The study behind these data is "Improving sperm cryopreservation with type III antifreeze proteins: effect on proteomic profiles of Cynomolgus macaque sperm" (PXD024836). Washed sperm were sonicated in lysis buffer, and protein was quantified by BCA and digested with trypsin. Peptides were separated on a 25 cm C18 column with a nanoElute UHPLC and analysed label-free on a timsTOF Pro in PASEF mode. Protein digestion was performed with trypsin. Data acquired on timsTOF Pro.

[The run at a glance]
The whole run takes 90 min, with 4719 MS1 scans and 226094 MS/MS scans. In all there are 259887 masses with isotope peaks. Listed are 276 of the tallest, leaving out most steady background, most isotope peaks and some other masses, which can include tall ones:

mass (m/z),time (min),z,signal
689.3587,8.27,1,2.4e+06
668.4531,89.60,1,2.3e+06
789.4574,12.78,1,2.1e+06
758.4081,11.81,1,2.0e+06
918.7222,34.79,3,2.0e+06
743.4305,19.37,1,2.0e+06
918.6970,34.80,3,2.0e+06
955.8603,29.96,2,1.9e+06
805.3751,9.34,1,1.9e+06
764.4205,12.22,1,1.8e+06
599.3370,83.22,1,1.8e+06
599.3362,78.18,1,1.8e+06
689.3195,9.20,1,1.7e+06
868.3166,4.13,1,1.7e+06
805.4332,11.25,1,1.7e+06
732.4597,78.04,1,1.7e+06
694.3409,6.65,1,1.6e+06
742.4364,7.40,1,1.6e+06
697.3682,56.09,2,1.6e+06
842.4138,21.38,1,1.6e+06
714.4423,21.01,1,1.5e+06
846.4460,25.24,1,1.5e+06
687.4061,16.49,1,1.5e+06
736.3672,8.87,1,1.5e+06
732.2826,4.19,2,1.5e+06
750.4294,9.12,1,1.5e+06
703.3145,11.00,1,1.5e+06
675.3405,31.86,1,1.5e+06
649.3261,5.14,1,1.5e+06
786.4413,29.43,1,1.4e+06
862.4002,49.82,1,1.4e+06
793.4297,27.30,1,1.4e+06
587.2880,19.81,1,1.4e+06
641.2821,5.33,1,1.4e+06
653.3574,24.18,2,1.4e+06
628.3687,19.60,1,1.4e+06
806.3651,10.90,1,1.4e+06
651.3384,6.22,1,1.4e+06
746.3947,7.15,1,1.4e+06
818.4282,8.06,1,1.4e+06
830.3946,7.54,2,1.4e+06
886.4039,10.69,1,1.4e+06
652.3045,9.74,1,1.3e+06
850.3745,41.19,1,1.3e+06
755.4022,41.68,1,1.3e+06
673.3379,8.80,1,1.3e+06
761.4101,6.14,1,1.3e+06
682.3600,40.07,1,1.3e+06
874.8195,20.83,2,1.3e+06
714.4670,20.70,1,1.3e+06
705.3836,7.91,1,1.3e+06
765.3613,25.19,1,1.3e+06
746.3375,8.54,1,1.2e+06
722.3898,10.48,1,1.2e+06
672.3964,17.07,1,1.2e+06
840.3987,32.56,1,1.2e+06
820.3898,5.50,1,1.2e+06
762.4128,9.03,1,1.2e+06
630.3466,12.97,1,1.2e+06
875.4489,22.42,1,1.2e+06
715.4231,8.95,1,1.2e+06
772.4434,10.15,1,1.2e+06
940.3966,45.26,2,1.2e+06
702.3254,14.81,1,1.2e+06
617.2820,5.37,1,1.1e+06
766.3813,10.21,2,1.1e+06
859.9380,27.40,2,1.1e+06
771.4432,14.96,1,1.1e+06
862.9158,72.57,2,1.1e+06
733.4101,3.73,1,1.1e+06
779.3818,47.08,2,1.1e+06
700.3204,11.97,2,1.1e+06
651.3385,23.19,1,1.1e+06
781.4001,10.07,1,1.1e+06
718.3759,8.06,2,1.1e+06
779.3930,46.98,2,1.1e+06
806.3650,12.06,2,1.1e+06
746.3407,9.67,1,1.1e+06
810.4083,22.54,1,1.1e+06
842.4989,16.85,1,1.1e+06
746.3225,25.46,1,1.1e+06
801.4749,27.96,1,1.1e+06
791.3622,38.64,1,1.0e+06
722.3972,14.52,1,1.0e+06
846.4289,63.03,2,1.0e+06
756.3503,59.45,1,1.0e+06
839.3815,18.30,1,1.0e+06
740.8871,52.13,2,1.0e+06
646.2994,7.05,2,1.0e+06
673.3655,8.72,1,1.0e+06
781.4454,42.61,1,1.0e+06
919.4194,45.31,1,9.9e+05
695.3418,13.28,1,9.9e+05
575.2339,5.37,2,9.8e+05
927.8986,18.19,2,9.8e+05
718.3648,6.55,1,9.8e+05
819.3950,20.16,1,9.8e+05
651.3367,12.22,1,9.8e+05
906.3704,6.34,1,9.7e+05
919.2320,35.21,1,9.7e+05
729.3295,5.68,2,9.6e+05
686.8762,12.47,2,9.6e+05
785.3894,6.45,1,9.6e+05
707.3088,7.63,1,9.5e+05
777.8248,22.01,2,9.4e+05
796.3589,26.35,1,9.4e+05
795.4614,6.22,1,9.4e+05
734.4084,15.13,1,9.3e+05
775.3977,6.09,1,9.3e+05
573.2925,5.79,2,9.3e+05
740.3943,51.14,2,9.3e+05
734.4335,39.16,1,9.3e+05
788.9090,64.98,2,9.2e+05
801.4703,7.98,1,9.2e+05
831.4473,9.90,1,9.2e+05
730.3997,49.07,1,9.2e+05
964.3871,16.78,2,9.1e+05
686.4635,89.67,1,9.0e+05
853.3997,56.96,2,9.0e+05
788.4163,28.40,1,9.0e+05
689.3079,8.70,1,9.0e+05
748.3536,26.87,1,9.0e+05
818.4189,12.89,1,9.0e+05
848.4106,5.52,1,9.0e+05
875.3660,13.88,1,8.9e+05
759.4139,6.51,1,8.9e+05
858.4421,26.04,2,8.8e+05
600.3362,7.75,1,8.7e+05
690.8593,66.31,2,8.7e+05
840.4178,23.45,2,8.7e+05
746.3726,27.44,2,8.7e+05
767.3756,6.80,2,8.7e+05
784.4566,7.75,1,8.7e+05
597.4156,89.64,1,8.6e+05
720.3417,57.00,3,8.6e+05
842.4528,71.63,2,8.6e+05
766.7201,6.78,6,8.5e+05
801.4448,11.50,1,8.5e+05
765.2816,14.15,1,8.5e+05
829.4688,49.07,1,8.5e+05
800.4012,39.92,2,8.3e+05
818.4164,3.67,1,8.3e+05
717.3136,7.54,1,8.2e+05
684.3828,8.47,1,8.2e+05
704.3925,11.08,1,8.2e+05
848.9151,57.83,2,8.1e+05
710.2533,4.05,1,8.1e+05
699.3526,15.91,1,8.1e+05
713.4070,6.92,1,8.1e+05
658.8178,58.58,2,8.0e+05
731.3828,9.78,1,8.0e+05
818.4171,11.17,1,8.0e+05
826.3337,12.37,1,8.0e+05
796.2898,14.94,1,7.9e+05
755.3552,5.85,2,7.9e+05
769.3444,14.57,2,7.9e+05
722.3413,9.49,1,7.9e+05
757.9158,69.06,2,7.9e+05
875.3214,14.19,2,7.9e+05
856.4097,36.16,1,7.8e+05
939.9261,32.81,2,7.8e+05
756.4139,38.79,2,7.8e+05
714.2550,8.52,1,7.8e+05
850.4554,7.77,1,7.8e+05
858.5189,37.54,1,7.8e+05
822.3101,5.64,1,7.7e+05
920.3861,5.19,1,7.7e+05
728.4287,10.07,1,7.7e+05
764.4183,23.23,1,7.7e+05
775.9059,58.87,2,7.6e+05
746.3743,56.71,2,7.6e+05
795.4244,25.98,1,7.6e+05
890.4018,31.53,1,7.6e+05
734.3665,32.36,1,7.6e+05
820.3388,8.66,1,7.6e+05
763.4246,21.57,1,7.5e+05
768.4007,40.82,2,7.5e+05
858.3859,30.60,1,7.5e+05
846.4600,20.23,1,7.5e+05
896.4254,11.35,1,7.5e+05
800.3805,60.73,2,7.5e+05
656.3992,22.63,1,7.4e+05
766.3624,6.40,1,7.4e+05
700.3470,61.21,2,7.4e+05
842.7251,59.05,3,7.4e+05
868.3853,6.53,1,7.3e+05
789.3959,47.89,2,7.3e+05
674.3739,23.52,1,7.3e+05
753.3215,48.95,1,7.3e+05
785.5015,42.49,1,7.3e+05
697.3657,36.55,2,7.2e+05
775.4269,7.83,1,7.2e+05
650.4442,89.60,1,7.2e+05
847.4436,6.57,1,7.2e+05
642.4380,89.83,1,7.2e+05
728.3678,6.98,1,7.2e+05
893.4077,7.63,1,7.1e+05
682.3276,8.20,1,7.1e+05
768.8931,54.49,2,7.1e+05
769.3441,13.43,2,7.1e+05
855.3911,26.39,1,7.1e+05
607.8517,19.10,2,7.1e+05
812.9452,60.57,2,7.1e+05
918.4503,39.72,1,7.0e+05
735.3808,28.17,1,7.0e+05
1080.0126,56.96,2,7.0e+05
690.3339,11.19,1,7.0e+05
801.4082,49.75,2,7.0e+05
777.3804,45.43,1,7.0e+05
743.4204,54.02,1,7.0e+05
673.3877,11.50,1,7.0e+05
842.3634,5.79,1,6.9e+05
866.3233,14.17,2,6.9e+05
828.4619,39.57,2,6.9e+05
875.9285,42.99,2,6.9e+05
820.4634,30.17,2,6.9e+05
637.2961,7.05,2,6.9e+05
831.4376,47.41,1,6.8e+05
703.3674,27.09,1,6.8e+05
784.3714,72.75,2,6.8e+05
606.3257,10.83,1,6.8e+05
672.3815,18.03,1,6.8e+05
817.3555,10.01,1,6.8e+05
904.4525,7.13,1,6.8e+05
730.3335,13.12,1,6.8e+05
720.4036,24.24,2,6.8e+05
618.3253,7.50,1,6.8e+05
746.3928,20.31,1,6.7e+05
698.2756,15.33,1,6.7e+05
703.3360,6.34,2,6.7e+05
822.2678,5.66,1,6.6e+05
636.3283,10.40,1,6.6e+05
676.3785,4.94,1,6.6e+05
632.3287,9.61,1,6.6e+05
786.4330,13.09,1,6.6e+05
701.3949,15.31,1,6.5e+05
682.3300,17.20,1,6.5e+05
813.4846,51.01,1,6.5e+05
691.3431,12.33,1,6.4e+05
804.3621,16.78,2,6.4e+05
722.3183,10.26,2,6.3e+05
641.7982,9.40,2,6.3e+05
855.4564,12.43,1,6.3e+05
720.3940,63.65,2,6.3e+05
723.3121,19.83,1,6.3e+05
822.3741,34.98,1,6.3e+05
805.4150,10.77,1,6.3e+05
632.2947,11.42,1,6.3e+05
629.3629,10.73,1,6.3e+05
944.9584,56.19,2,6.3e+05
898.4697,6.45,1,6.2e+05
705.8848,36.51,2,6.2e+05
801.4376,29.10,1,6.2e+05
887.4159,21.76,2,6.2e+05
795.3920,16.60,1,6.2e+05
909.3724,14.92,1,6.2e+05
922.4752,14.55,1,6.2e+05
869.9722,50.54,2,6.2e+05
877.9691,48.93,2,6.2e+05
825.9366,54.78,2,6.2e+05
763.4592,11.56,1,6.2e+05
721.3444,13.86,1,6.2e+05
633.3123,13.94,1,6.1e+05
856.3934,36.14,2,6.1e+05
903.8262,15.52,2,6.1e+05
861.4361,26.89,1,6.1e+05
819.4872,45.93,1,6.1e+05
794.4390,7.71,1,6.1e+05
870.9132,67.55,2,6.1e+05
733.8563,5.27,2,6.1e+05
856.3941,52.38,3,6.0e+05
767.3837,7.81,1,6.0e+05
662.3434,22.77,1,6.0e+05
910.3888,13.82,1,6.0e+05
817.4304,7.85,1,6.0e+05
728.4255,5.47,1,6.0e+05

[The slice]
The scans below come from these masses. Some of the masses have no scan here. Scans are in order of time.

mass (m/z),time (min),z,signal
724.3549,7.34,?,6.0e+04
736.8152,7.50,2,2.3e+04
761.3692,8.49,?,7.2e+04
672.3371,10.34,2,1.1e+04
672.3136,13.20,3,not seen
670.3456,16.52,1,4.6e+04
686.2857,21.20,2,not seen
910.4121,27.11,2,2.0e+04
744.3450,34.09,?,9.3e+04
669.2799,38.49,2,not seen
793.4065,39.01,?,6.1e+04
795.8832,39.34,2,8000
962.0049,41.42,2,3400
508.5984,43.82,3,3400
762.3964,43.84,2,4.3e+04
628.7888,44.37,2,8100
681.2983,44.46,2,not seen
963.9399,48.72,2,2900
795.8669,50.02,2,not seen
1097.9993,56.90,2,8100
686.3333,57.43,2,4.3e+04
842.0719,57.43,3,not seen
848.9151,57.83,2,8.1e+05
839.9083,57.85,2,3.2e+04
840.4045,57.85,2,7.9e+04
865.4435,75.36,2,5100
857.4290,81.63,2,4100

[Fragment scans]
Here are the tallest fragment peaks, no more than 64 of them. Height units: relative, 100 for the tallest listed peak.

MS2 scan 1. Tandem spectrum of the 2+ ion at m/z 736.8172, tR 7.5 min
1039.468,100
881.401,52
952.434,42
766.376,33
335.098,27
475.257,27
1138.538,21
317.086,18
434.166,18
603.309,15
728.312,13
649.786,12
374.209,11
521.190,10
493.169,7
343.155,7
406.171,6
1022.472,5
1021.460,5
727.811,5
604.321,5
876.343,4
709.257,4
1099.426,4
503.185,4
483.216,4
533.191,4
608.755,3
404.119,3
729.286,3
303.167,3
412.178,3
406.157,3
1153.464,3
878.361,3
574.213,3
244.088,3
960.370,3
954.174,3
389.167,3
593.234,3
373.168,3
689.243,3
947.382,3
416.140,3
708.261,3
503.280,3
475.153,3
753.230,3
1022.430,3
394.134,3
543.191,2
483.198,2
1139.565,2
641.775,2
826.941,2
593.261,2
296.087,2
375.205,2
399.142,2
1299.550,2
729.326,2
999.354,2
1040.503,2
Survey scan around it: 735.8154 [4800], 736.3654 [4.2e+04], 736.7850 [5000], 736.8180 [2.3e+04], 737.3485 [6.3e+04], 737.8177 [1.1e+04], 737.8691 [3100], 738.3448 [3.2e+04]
First choice: SSC[Carbamidomethyl]VSADYQTAQR (firm, 99%)
Annotated peaks: b3-H2O+ at 317.09, b3+ at 335.10, int. VSAD at 373.17, y3+ at 374.21, a4+ at 406.17, b4+ at 434.17, y4+ at 475.26, b5-H2O+ at 503.19, y5+ at 603.31, y11++ at 649.79, b7-H2O+ at 689.24, prec-H2O++ at 727.81, y6+ at 766.38, y7+ at 881.40, y8+ at 952.43, y9-H2O+ at 1021.46, y9-H2O+ isotope at 1022.47, y9+ at 1039.47, b10+ at 1099.43, y10+ at 1138.54

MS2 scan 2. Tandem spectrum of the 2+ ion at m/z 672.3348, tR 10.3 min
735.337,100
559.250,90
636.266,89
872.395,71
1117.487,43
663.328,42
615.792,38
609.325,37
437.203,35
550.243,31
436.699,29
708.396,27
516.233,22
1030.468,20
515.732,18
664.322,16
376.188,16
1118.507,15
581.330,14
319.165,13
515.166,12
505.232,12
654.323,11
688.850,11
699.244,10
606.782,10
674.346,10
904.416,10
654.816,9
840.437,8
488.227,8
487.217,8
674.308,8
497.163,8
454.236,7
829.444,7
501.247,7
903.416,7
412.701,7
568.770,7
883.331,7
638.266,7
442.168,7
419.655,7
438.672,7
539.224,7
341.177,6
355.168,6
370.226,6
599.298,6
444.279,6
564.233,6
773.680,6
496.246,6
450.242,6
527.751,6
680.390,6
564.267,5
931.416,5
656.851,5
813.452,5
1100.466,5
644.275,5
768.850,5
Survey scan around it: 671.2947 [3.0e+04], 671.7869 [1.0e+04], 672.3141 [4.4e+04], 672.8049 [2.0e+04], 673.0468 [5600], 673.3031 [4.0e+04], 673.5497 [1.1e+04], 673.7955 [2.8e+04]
First choice: LLSGTHVMEGSGR (firm, 99%)
Annotated peaks: y3+ at 319.17, y4+ at 376.19, y8++ at 436.70, y5-H2O+ at 487.22, y5+ at 505.23, y10++ at 515.73, y10++ isotope at 516.23, y11-H2O++ at 550.24, y11++ at 559.25, a6+ at 581.33, y12-H2O++ at 606.78, b6+ at 609.33, y12++ at 615.79, y6+ at 636.27, prec-H2O++ at 663.33, b7+ at 708.40, y7+ at 735.34, y8+ at 872.40, y10+ at 1030.47, y11-NH3+ at 1100.47, y11+ at 1117.49

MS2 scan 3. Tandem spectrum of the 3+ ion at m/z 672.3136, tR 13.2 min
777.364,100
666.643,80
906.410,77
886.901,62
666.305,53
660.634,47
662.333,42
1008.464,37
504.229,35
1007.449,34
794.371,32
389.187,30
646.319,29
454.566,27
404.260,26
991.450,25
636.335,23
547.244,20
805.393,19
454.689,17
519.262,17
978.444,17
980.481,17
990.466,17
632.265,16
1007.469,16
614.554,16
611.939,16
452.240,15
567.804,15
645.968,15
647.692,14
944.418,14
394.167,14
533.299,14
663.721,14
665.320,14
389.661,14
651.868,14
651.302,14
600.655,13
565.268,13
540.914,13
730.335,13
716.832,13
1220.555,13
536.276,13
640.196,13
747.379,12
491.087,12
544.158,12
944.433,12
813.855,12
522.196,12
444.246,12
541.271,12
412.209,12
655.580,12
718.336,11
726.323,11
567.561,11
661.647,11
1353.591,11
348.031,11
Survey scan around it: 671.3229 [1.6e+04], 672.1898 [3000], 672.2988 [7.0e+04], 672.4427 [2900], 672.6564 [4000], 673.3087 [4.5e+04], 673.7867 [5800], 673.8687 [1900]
First choice: EIGQHVTGWTEDEETRK (firm, 99%)
Annotated peaks: y6++ at 389.19, y3+ at 404.26, y8++ at 504.23, y4+ at 533.30, b5+ at 565.27, b6-H2O+ at 646.32, y5+ at 662.33, prec-H2O+++ at 666.31, prec-NH3+++ at 666.64, y12-H2O++ at 716.83, b7-H2O+ at 747.38, y6+ at 777.36, y13++ at 794.37, y15++ at 886.90, y7+ at 906.41, a9+ at 980.48, b9-H2O+ at 990.47, b9-NH3+ at 991.45, y8+ at 1007.47, b9+ at 1008.46, b11-H2O+ at 1220.56, b12+ at 1353.59

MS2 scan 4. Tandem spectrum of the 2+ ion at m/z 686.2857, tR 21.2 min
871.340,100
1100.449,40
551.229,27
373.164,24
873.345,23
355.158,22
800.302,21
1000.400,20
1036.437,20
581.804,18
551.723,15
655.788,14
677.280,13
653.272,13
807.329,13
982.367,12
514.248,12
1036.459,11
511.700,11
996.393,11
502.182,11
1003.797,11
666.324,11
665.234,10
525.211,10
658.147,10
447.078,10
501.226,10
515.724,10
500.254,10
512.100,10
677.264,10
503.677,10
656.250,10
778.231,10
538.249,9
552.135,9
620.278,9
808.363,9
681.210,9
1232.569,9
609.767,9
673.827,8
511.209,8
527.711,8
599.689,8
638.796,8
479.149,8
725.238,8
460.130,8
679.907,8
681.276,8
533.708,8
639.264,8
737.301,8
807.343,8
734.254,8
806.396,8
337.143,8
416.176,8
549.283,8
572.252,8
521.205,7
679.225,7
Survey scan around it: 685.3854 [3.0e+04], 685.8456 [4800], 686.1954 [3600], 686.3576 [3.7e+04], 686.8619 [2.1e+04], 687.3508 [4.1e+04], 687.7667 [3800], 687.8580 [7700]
First choice: DGVTQAM[Oxidation]DEFDK (good, 90%)
Annotated peaks: b4-H2O+ at 355.16, b4+ at 373.16, b5+ at 501.23, y4+ at 538.25, y5+ at 653.27, prec-H2O++ at 677.28, y6+ at 800.30, y7-CH4SO+ at 807.34, y7+ at 871.34, y8-NH3+ at 982.37, y9+ at 1100.45

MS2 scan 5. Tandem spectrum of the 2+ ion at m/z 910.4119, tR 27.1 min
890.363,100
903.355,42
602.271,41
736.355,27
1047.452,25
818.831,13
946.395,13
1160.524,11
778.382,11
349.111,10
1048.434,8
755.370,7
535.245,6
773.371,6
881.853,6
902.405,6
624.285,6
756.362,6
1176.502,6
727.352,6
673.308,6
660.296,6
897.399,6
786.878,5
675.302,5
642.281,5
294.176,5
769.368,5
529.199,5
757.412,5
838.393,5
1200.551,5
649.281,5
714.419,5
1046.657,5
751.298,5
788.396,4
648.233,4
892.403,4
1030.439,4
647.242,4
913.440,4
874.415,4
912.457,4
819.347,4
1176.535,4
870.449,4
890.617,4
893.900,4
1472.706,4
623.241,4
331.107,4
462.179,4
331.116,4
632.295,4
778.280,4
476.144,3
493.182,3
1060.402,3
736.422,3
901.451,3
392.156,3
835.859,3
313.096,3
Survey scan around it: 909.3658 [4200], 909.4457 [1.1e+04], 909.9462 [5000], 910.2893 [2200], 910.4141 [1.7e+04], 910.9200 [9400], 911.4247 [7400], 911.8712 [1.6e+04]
First choice: C[Carbamidomethyl]STPTLLTGDTAPEDNK (good, 90%)
Annotated peaks: b3-H2O+ at 331.11, b3+ at 349.11, b5-H2O+ at 529.20, y5+ at 602.27, a6+ at 632.30, b6-H2O+ at 642.28, b6+ at 660.30, y6+ at 673.31, y14-H2O++ at 727.35, y14++ at 736.36, b7-H2O+ at 755.37, b7+ at 773.37, y15++ at 786.88, b8+ at 874.42, b9-H2O+ at 913.44, y9+ at 946.40, y10+ at 1047.45, y11+ at 1160.52, b12-H2O+ at 1200.55

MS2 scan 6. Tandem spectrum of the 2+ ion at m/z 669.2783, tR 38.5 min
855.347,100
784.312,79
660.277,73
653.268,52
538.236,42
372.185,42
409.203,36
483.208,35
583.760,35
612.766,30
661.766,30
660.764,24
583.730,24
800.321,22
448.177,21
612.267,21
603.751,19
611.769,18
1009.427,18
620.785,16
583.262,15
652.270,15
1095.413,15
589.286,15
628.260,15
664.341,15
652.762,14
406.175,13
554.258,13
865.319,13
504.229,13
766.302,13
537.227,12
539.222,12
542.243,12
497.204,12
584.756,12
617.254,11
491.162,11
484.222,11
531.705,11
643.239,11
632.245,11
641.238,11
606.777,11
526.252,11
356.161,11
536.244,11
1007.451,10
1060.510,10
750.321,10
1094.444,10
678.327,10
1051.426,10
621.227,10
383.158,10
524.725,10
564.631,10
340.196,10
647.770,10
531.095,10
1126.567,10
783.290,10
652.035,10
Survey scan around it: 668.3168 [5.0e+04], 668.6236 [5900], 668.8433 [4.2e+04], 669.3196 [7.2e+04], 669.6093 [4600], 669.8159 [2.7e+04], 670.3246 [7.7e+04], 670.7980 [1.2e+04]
First choice: DGVT[Dehydrated]QAMDEFDK (fair, 65%); else D[Dehydrated]GVTQAMDEFDK (speculative, 15%); else other (speculative, 20%)
The peaks do not settle the modification site.
Annotated peaks (top candidate): y3+ at 409.20, y8-H2O++ at 483.21, y9-H2O++ at 524.73, b6-H2O+ at 536.24, b6-NH3+ at 537.23, y4+ at 538.24, b6+ at 554.26, y10++ at 583.26, y11++ at 611.77, y11++ isotope at 612.27, y11++ 2nd isotope at 612.77, y5+ at 653.27, prec-H2O++ at 660.28, prec-NH3++ at 660.76, y6-H2O+ at 766.30, b8-NH3+ at 783.29, y6+ at 784.31, b8+ at 800.32, y7+ at 855.35

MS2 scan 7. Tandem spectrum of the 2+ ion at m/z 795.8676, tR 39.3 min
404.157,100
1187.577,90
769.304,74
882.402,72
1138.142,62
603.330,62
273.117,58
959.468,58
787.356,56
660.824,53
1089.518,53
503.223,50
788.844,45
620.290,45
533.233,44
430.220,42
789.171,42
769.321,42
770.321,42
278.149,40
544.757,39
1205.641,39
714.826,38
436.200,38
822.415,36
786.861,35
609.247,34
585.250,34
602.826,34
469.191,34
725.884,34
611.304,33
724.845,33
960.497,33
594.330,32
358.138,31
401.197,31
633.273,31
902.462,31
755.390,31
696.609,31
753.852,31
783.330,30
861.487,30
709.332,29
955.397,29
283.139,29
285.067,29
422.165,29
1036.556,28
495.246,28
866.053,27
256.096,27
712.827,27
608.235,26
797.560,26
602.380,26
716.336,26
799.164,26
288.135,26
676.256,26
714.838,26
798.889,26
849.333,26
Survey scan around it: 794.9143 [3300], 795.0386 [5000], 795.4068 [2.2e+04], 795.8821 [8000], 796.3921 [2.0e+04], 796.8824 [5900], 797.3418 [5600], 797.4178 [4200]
First choice: SGQMVEHLMNSVMK (firm, 99%)
Annotated peaks: b3+ at 273.12, y2+ at 278.15, b4+ at 404.16, b5+ at 503.22, y9++ at 544.76, y6+ at 709.33, y12-H2O++ at 714.84, b7+ at 769.32, b7+ isotope at 770.32, prec-H2O++ at 786.86, prec-NH3++ at 787.36, y7+ at 822.42, b8+ at 882.40, y8+ at 959.47, y10+ at 1187.58

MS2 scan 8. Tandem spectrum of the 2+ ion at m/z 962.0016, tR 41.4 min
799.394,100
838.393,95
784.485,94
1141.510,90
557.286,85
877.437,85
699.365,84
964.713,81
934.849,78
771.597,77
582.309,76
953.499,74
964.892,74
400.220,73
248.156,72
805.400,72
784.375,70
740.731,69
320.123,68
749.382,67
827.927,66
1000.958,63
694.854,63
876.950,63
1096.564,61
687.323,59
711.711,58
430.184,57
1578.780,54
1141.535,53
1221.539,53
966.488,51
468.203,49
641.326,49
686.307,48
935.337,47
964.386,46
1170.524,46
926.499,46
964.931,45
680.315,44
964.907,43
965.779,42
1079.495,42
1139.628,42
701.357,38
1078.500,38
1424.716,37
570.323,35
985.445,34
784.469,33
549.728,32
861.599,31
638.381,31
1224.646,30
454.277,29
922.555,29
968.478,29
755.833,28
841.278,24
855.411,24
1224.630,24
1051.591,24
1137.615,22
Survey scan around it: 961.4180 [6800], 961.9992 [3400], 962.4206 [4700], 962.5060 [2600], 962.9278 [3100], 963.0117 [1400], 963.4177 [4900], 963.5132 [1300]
First choice: AVVGTAEASSEHPLGVAVTK (fair, 70%); else other (speculative, 30%)
Annotated peaks: y2+ at 248.16, b8+ at 699.37, y8+ at 784.49, b10-H2O+ at 855.41, y18++ at 876.95, y19++ at 926.50, prec-NH3++ at 953.50, y11+ at 1137.62, y12+ at 1224.65, y14+ at 1424.72, y16-H2O+ at 1578.78

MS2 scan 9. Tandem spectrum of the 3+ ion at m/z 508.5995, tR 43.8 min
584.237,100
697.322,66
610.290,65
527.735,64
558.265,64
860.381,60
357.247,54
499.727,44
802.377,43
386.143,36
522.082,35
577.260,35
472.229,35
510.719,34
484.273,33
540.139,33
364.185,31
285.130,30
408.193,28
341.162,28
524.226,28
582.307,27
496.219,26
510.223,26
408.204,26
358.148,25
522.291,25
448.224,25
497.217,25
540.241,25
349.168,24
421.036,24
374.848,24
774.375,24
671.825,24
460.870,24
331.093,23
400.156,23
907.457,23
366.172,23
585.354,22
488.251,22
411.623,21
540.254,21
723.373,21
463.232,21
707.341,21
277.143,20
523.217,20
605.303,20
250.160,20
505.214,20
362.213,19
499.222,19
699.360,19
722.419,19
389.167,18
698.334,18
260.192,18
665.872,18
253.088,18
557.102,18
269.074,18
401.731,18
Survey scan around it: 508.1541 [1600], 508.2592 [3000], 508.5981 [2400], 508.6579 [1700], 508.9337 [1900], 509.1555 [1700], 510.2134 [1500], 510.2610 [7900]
First choice: GHYISPFHDIPLK (firm, 99%)
Annotated peaks: y2+ at 260.19, y3+ at 357.25, b3+ at 358.15, b9++ at 527.74, b5-H2O+ at 540.25, b5+ at 558.27, y5+ at 585.35, y6+ at 722.42, b7+ at 802.38

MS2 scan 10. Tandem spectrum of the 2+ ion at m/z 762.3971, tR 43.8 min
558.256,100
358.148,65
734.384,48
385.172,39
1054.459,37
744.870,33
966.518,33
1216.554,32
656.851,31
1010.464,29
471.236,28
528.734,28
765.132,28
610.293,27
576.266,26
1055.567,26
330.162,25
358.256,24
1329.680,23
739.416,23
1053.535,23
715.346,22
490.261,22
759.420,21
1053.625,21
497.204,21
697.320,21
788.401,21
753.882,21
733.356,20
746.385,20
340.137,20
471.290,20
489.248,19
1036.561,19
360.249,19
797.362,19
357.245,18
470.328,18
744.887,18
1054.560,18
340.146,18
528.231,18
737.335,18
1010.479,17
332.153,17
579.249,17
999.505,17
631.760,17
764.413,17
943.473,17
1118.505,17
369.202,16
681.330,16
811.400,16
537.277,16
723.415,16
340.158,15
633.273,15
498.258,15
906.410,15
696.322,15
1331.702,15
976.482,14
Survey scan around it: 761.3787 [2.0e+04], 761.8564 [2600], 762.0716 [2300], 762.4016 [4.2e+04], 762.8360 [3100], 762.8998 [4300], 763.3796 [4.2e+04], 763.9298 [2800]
First choice: GHYISPFHDIPLK (tentative, 45%); else other (tentative, 55%)
Annotated peaks: b3-H2O+ at 340.14, y3+ at 357.25, b3+ at 358.15, y4+ at 470.33, b4+ at 471.24, b5+ at 558.26, int. PFHDI at 610.29, y11-NH3++ at 656.85, prec-NH3++ at 753.88, y8+ at 966.52, b9+ at 1054.46, y11+ at 1329.68

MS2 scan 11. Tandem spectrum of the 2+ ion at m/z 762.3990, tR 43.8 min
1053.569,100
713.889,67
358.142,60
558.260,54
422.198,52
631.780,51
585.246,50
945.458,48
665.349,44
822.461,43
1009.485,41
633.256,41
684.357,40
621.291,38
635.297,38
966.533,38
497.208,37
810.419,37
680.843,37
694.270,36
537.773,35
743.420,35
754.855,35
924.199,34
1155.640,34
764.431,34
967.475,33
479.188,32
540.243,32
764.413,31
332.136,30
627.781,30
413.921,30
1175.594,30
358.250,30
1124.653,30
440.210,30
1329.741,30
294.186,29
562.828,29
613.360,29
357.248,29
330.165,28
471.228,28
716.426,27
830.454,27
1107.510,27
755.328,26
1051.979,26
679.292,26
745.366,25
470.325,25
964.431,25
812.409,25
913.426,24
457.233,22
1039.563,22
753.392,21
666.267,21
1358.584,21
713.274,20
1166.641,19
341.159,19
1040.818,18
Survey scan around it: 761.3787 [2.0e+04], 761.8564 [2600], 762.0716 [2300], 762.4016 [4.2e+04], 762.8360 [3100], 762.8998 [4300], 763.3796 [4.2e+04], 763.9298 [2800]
Same neutral mass as scan 9, at another charge and at about the same time. Recurring here: scan 9's b3+, b5+ and y3+.
First choice: GHYISPFHDIPLK (firm, 99%)
Annotated peaks: y3+ at 357.25, b3+ at 358.14, y4+ at 470.33, b4+ at 471.23, b5-H2O+ at 540.24, b5+ at 558.26, y11++ at 665.35, prec-H2O++ at 753.39, y8+ at 966.53, y9+ at 1053.57, y10+ at 1166.64, y11+ at 1329.74

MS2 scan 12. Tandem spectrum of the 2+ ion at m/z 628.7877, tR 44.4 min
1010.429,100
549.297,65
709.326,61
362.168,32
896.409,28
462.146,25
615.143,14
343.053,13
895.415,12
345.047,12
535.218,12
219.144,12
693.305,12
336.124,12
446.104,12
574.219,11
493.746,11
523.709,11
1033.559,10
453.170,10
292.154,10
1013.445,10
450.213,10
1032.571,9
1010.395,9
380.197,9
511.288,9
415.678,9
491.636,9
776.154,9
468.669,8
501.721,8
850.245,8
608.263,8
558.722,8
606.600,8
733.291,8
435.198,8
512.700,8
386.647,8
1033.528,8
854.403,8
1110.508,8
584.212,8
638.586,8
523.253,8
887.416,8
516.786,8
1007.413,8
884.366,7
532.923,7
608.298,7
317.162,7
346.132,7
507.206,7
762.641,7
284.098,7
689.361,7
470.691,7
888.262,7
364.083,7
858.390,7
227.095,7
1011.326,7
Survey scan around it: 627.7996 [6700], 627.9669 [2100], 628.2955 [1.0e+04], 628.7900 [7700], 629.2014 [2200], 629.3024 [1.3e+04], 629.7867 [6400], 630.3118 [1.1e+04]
First choice: FVDWC[Carbamidomethyl]PTGFK (fair, 80%); else other (speculative, 20%)
Annotated peaks: a2+ at 219.14, b3+ at 362.17, y5+ at 549.30, y6+ at 709.33, y8+ at 1010.43

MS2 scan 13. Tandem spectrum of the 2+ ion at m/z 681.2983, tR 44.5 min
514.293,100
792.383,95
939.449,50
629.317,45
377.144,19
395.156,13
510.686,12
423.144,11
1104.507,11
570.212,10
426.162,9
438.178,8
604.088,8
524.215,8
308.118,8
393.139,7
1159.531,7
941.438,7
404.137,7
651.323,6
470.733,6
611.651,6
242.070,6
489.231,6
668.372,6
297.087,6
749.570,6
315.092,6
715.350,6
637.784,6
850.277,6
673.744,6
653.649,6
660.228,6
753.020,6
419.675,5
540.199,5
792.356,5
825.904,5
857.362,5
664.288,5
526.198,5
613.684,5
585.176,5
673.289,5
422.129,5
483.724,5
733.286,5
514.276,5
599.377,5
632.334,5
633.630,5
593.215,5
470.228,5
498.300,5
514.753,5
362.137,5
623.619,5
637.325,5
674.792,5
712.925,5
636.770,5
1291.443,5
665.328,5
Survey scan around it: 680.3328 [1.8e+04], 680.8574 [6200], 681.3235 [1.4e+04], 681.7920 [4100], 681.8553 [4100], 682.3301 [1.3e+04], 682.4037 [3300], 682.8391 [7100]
First choice: DSGYFYDPIER (firm, 99%)
Annotated peaks: b4+ at 423.14, int. FYD at 426.16, y7++ at 470.23, int. YDPI at 489.23, y4+ at 514.29, b5+ at 570.21, y5+ at 629.32, b6+ at 733.29, y6+ at 792.38, y7+ at 939.45, y9+ at 1159.53

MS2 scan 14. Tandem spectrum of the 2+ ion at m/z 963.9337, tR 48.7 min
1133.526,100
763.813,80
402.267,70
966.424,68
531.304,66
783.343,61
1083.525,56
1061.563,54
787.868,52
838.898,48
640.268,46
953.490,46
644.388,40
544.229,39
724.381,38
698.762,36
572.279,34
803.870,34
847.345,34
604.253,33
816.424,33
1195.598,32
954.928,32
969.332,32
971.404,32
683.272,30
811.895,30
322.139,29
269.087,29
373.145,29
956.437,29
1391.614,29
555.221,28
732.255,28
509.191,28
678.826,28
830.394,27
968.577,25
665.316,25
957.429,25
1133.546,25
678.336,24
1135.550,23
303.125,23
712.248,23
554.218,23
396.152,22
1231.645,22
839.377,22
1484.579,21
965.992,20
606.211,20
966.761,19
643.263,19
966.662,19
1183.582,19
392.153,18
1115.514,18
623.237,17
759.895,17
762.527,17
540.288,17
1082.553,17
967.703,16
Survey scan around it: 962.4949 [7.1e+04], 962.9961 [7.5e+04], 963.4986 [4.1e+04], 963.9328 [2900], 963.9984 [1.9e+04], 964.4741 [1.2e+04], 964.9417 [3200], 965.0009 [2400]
First choice: SYASYC[Carbamidomethyl]IEHGDLELAAK (tentative, 50%); else SYASYC[Carbamidomethyl]LEHGDLELAAK (tentative, 50%)
The I/L forms fit the peaks equally well.
Annotated peaks (top candidate): b3+ at 322.14, y4+ at 402.27, y5+ at 531.30, b5-H2O+ at 554.22, y6+ at 644.39, y12++ at 678.34, b6+ at 732.26, y8+ at 816.42, y15-NH3++ at 830.39, y15++ at 838.90, y9+ at 953.49, prec-H2O++ at 954.93, y10+ at 1082.55, y11+ at 1195.60

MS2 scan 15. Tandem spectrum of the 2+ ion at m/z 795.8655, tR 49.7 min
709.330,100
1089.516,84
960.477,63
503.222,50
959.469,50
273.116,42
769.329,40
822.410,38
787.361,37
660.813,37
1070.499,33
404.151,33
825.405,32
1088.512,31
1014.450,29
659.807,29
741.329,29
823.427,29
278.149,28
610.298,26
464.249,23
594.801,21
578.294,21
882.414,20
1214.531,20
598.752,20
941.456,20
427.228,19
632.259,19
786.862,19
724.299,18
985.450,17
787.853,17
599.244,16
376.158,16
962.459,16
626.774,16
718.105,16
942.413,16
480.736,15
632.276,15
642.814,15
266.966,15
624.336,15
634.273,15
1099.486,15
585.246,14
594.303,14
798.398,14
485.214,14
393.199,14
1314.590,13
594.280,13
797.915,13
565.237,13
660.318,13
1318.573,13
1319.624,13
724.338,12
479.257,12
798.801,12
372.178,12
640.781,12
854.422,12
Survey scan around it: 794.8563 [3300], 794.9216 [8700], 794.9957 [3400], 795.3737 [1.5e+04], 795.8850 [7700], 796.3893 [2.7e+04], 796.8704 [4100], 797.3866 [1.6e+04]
The same precursor as scan 7, but 10 min later. The peaks in common include that scan's b4+, b5+, b7+, b8+, y2+, y6+, y7+ and y8+.
First choice: SGQMVEHLMNSVMK (firm, 99%)
Annotated peaks: b3+ at 273.12, y2+ at 278.15, b7-H2O++ at 376.16, b4+ at 404.15, y4+ at 464.25, int. VEHL at 479.26, b5-H2O+ at 485.21, b5+ at 503.22, y5+ at 578.29, y10++ at 594.30, b11-H2O++ at 598.75, b11-NH3++ at 599.24, b6+ at 632.28, y11++ at 659.81, y6+ at 709.33, a7+ at 741.33, b7+ at 769.33, prec-H2O++ at 786.86, prec-NH3++ at 787.36, y7+ at 822.41, b8+ at 882.41, y8-H2O+ at 941.46, y8+ at 959.47, y9-H2O+ at 1070.50, y9+ at 1088.51, b11+ at 1214.53

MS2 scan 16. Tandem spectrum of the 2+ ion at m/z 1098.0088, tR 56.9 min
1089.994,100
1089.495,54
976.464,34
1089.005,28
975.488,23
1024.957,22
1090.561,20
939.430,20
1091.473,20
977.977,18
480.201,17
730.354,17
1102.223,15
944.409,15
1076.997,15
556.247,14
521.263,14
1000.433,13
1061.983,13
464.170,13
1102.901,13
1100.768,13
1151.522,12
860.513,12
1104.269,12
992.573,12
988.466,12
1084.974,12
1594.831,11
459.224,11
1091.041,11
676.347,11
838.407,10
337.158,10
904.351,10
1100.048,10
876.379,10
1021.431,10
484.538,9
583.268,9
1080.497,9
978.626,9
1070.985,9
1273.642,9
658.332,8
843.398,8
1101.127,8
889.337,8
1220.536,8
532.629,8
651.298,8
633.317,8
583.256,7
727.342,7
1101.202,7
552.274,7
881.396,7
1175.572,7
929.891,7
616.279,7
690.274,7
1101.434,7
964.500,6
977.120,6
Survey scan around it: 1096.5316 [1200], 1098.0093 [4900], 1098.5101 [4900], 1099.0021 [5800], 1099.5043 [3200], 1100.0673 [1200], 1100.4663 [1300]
First choice: QDYGLESEVAQHLAATYGDK (fair, 75%); else other (speculative, 25%)
Annotated peaks: int. AQH at 337.16, b4+ at 464.17, y10++ at 552.27, y5+ at 583.27, y9+ at 975.49, y18++ at 976.46, b9+ at 1021.43, b19++ at 1024.96, prec-H2O++ at 1089.01, prec-NH3++ at 1089.50, prec-NH3++ isotope at 1089.99, b11+ at 1220.54, y12+ at 1273.64

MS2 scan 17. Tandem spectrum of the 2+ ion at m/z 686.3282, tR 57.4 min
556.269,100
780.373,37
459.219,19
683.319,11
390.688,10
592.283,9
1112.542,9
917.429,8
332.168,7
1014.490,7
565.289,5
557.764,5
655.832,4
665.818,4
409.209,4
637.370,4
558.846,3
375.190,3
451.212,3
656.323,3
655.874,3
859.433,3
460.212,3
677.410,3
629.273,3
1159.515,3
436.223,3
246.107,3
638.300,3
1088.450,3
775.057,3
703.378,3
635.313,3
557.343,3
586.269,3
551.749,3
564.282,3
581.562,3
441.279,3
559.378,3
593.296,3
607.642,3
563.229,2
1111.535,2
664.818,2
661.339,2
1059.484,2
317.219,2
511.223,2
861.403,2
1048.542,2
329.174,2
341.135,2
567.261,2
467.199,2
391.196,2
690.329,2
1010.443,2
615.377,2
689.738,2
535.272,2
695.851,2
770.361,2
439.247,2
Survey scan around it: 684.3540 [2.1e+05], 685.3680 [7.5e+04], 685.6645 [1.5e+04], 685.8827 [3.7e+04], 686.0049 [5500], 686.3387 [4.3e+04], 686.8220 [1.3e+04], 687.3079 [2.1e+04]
First choice: PYPPHPPC[Carbamidomethyl]PPGR (firm, 99%)
Annotated peaks: int. PPH at 332.17, y7++ at 390.69, y4-NH3+ at 409.21, y8++ at 459.22, y10++ at 556.27, a5+ at 564.28, y5+ at 586.27, b5+ at 592.28, y6+ at 683.32, y7+ at 780.37, y8+ at 917.43, y9+ at 1014.49, y10+ at 1111.54

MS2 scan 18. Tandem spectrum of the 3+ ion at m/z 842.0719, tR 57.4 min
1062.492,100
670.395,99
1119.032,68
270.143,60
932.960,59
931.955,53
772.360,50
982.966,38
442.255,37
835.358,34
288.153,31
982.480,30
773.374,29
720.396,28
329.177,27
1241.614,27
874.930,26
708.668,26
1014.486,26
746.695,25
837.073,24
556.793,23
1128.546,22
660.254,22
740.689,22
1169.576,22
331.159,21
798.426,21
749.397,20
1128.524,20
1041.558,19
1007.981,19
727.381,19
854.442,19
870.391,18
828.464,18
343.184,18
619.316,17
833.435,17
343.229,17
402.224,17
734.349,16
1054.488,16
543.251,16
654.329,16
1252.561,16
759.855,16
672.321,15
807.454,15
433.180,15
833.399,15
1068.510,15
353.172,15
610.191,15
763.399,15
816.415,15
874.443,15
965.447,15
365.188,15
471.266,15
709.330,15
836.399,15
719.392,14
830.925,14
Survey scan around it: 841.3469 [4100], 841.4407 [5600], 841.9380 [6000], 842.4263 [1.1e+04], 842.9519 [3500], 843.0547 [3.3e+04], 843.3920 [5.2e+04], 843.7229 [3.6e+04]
First choice: TSVLC[Carbamidomethyl]TDSYNASLAAYHPWIVR (firm, 99%)
Annotated peaks: b3-H2O+ at 270.14, b3+ at 288.15, b5-H2O+ at 543.25, y9++ at 556.79, y5+ at 670.40, y13++ at 749.40, y6+ at 807.45, y14++ at 830.93, prec-NH3+++ at 836.40, y15++ at 874.44, y16++ at 931.96, y17++ at 982.48, y8+ at 1041.56, y18++ at 1062.49, y19++ at 1119.03

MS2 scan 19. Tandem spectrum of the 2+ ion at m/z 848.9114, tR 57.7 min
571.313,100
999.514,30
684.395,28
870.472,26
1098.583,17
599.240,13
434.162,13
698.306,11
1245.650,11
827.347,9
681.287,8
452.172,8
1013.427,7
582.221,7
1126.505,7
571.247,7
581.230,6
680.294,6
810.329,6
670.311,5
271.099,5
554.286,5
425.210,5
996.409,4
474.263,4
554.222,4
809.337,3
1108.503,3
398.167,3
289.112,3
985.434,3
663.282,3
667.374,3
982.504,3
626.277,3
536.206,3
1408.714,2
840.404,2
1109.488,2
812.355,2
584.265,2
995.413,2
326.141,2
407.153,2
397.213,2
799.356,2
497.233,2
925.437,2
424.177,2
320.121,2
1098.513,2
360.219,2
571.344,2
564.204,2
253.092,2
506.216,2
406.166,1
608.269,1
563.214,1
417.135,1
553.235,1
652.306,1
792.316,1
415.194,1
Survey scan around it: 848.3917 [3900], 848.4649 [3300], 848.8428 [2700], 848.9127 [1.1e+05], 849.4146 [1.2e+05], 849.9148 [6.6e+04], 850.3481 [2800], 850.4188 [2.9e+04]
First choice: NSSYFVEWIPNNVK (firm, 99%)
Annotated peaks: b3-H2O+ at 271.10, b3+ at 289.11, int. PNN at 326.14, y3+ at 360.22, int. SYF at 398.17, int. VEW at 415.19, a4+ at 424.18, int. PNNV at 425.21, b4-H2O+ at 434.16, b4+ at 452.17, y4+ at 474.26, int. SYFV at 497.23, y5-NH3+ at 554.29, a5+ at 571.25, y5+ at 571.31, b5-H2O+ at 581.23, b5+ at 599.24, y6-NH3+ at 667.37, a6+ at 670.31, b6-H2O+ at 680.29, b6-NH3+ at 681.29, y6+ at 684.40, b6+ at 698.31, a7+ at 799.36, b7-H2O+ at 809.34, b7-NH3+ at 810.33, b7+ at 827.35, prec-NH3++ at 840.40, y7+ at 870.47, a8+ at 985.43, b8-H2O+ at 995.41, y8+ at 999.51, b8+ at 1013.43, a9+ at 1098.51, y9+ at 1098.58, b9-H2O+ at 1108.50, b9-NH3+ at 1109.49, b9+ at 1126.51, y10+ at 1245.65, y11+ at 1408.71

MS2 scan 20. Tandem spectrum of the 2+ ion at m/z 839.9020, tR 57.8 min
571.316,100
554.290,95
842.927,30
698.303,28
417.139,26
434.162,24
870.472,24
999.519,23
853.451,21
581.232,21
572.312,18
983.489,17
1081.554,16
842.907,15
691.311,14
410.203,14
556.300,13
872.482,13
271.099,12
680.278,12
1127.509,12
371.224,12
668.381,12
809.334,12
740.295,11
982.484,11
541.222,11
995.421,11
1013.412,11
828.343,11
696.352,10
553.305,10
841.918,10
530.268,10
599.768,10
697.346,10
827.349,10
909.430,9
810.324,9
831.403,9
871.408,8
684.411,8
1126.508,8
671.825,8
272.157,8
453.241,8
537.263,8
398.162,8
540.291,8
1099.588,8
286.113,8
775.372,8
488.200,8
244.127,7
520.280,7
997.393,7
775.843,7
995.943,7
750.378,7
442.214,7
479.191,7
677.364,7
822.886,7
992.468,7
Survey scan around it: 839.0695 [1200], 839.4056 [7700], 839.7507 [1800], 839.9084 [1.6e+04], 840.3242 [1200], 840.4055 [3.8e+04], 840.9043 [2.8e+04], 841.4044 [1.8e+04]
First choice: NS[Dehydrated]SYFVEWIPNNVK (tentative, 45%); else NSS[Dehydrated]YFVEWIPNNVK (tentative, 45%); else other (speculative, 10%)
The peaks do not settle the modification site.
Annotated peaks (top candidate): b3+ at 271.10, int. YFV at 410.20, b4-NH3+ at 417.14, b4+ at 434.16, y5-NH3+ at 554.29, y5+ at 571.32, b5+ at 581.23, y6+ at 684.41, y11-NH3++ at 696.35, b7+ at 809.33, prec-NH3++ at 831.40, y7-NH3+ at 853.45, y7+ at 870.47, y8-NH3+ at 982.48, b8+ at 995.42, y8+ at 999.52, y9-NH3+ at 1081.55

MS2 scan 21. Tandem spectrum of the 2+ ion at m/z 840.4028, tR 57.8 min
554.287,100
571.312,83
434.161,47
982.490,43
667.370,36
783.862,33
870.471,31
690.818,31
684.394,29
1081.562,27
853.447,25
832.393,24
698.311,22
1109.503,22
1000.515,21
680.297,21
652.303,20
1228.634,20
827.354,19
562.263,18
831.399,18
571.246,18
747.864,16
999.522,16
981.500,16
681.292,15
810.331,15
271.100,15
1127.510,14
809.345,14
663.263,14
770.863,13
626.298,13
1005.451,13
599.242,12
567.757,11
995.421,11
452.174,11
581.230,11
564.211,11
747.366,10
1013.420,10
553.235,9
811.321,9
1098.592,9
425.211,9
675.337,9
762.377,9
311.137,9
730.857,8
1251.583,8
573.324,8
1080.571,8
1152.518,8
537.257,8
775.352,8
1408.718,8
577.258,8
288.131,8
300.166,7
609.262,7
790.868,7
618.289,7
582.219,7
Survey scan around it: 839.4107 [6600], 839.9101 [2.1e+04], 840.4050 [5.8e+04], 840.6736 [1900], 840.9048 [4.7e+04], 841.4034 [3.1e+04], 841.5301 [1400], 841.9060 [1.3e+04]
First choice: NSSYFVEWIPN[Ammonia-loss]NVK (speculative, 20%); else NSSYFVEWIPNN[Ammonia-loss]VK (speculative, 20%); else other (tentative, 60%)
The peaks do not settle the modification site.
Annotated peaks (top candidate): b3-H2O+ at 271.10, int. WI at 300.17, int. YF at 311.14, b4-H2O+ at 434.16, b4+ at 452.17, y5-NH3+ at 537.26, y5+ at 554.29, int. FVEW at 562.26, a5+ at 571.25, b5-H2O+ at 581.23, b5-NH3+ at 582.22, b5+ at 599.24, y6+ at 667.37, b6-H2O+ at 680.30, b6-NH3+ at 681.29, b6+ at 698.31, y12-H2O++ at 730.86, b7-H2O+ at 809.35, b7-NH3+ at 810.33, b7+ at 827.35, prec-H2O++ at 831.40, y7+ at 853.45, y8+ at 982.49, b8-H2O+ at 995.42, b8+ at 1013.42, y9+ at 1081.56, b9-NH3+ at 1109.50, y10+ at 1228.63

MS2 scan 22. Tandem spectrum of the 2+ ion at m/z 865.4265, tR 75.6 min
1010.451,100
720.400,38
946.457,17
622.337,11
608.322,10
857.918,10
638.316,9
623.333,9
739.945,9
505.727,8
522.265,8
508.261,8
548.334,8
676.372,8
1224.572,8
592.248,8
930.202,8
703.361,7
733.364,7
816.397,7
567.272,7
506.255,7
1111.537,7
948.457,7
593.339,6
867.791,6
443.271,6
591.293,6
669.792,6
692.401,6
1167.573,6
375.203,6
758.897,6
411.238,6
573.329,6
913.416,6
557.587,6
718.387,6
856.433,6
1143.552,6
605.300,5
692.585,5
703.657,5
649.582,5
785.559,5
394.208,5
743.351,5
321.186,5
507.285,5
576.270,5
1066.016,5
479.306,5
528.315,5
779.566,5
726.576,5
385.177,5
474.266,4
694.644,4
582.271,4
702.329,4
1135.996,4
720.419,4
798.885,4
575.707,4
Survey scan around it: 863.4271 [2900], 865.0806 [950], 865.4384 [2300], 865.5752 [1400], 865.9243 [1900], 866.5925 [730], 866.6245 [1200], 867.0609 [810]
First choice: VFFLNVPFDSIM[Oxidation]ER (tentative, 60%); else other (tentative, 40%)
Annotated peaks: b3+ at 394.21, int. FLNV at 474.27, y8++ at 505.73, int. FFLN at 522.27, y6-CH4SO+ at 702.33, b6+ at 720.40, y8-CH4SO+ at 946.46, y8+ at 1010.45

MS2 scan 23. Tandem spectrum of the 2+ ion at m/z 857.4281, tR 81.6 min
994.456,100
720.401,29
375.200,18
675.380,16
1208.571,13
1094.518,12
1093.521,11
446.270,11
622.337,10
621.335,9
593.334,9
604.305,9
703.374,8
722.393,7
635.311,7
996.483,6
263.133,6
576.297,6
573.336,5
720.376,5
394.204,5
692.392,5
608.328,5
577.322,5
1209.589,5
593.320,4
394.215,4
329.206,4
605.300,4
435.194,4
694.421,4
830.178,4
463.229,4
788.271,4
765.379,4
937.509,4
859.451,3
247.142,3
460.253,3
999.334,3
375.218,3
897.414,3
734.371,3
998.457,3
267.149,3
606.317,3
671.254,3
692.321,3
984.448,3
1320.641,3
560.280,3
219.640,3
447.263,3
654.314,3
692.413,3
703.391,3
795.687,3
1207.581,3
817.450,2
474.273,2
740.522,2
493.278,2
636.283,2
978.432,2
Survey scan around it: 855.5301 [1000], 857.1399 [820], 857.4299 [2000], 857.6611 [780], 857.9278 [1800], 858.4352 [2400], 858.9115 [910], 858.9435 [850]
First choice: VFFLNVPFDSIMER (firm, 99%)
Annotated peaks: b2+ at 247.14, int. FLN at 375.20, b3+ at 394.22, y3+ at 435.19, b5-NH3+ at 604.31, b5+ at 621.34, y5+ at 635.31, b6-NH3+ at 703.37, b6+ at 720.40, y12++ at 734.37, b7+ at 817.45, y7+ at 897.41, y8+ at 994.46, y9+ at 1093.52, y9+ isotope at 1094.52, y10+ at 1207.58, y11+ at 1320.64

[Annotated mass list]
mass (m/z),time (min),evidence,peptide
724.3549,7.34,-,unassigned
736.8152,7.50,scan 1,SSC[Carbamidomethyl]VSADYQTAQR
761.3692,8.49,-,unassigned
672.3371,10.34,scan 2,LLSGTHVMEGSGR
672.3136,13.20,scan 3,EIGQHVTGWTEDEETRK
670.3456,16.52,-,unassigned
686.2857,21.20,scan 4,DGVTQAM[Oxidation]DEFDK
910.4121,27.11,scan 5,C[Carbamidomethyl]STPTLLTGDTAPEDNK
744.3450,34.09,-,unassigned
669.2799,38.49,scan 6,DGVT[Dehydrated]QAMDEFDK (site uncertain)
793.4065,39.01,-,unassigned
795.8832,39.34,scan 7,SGQMVEHLMNSVMK
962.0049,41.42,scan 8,AVVGTAEASSEHPLGVAVTK (uncertain)
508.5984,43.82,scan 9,GHYISPFHDIPLK
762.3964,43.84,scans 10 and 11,GHYISPFHDIPLK
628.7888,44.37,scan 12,FVDWC[Carbamidomethyl]PTGFK (uncertain)
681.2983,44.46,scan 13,DSGYFYDPIER
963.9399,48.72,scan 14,SYASYC[Carbamidomethyl]IEHGDLELAAK (I or L uncertain)
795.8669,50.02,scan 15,SGQMVEHLMNSVMK
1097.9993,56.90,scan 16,QDYGLESEVAQHLAATYGDK (uncertain)
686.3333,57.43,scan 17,PYPPHPPC[Carbamidomethyl]PPGR
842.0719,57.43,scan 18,TSVLC[Carbamidomethyl]TDSYNASLAAYHPWIVR
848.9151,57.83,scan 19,NSSYFVEWIPNNVK
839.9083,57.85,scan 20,NS[Dehydrated]SYFVEWIPNNVK (site uncertain)
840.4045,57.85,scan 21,NSSYFVEWIPN[Ammonia-loss]NVK (only a guess)
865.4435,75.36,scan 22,VFFLNVPFDSIM[Oxidation]ER (uncertain)
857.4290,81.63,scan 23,VFFLNVPFDSIMER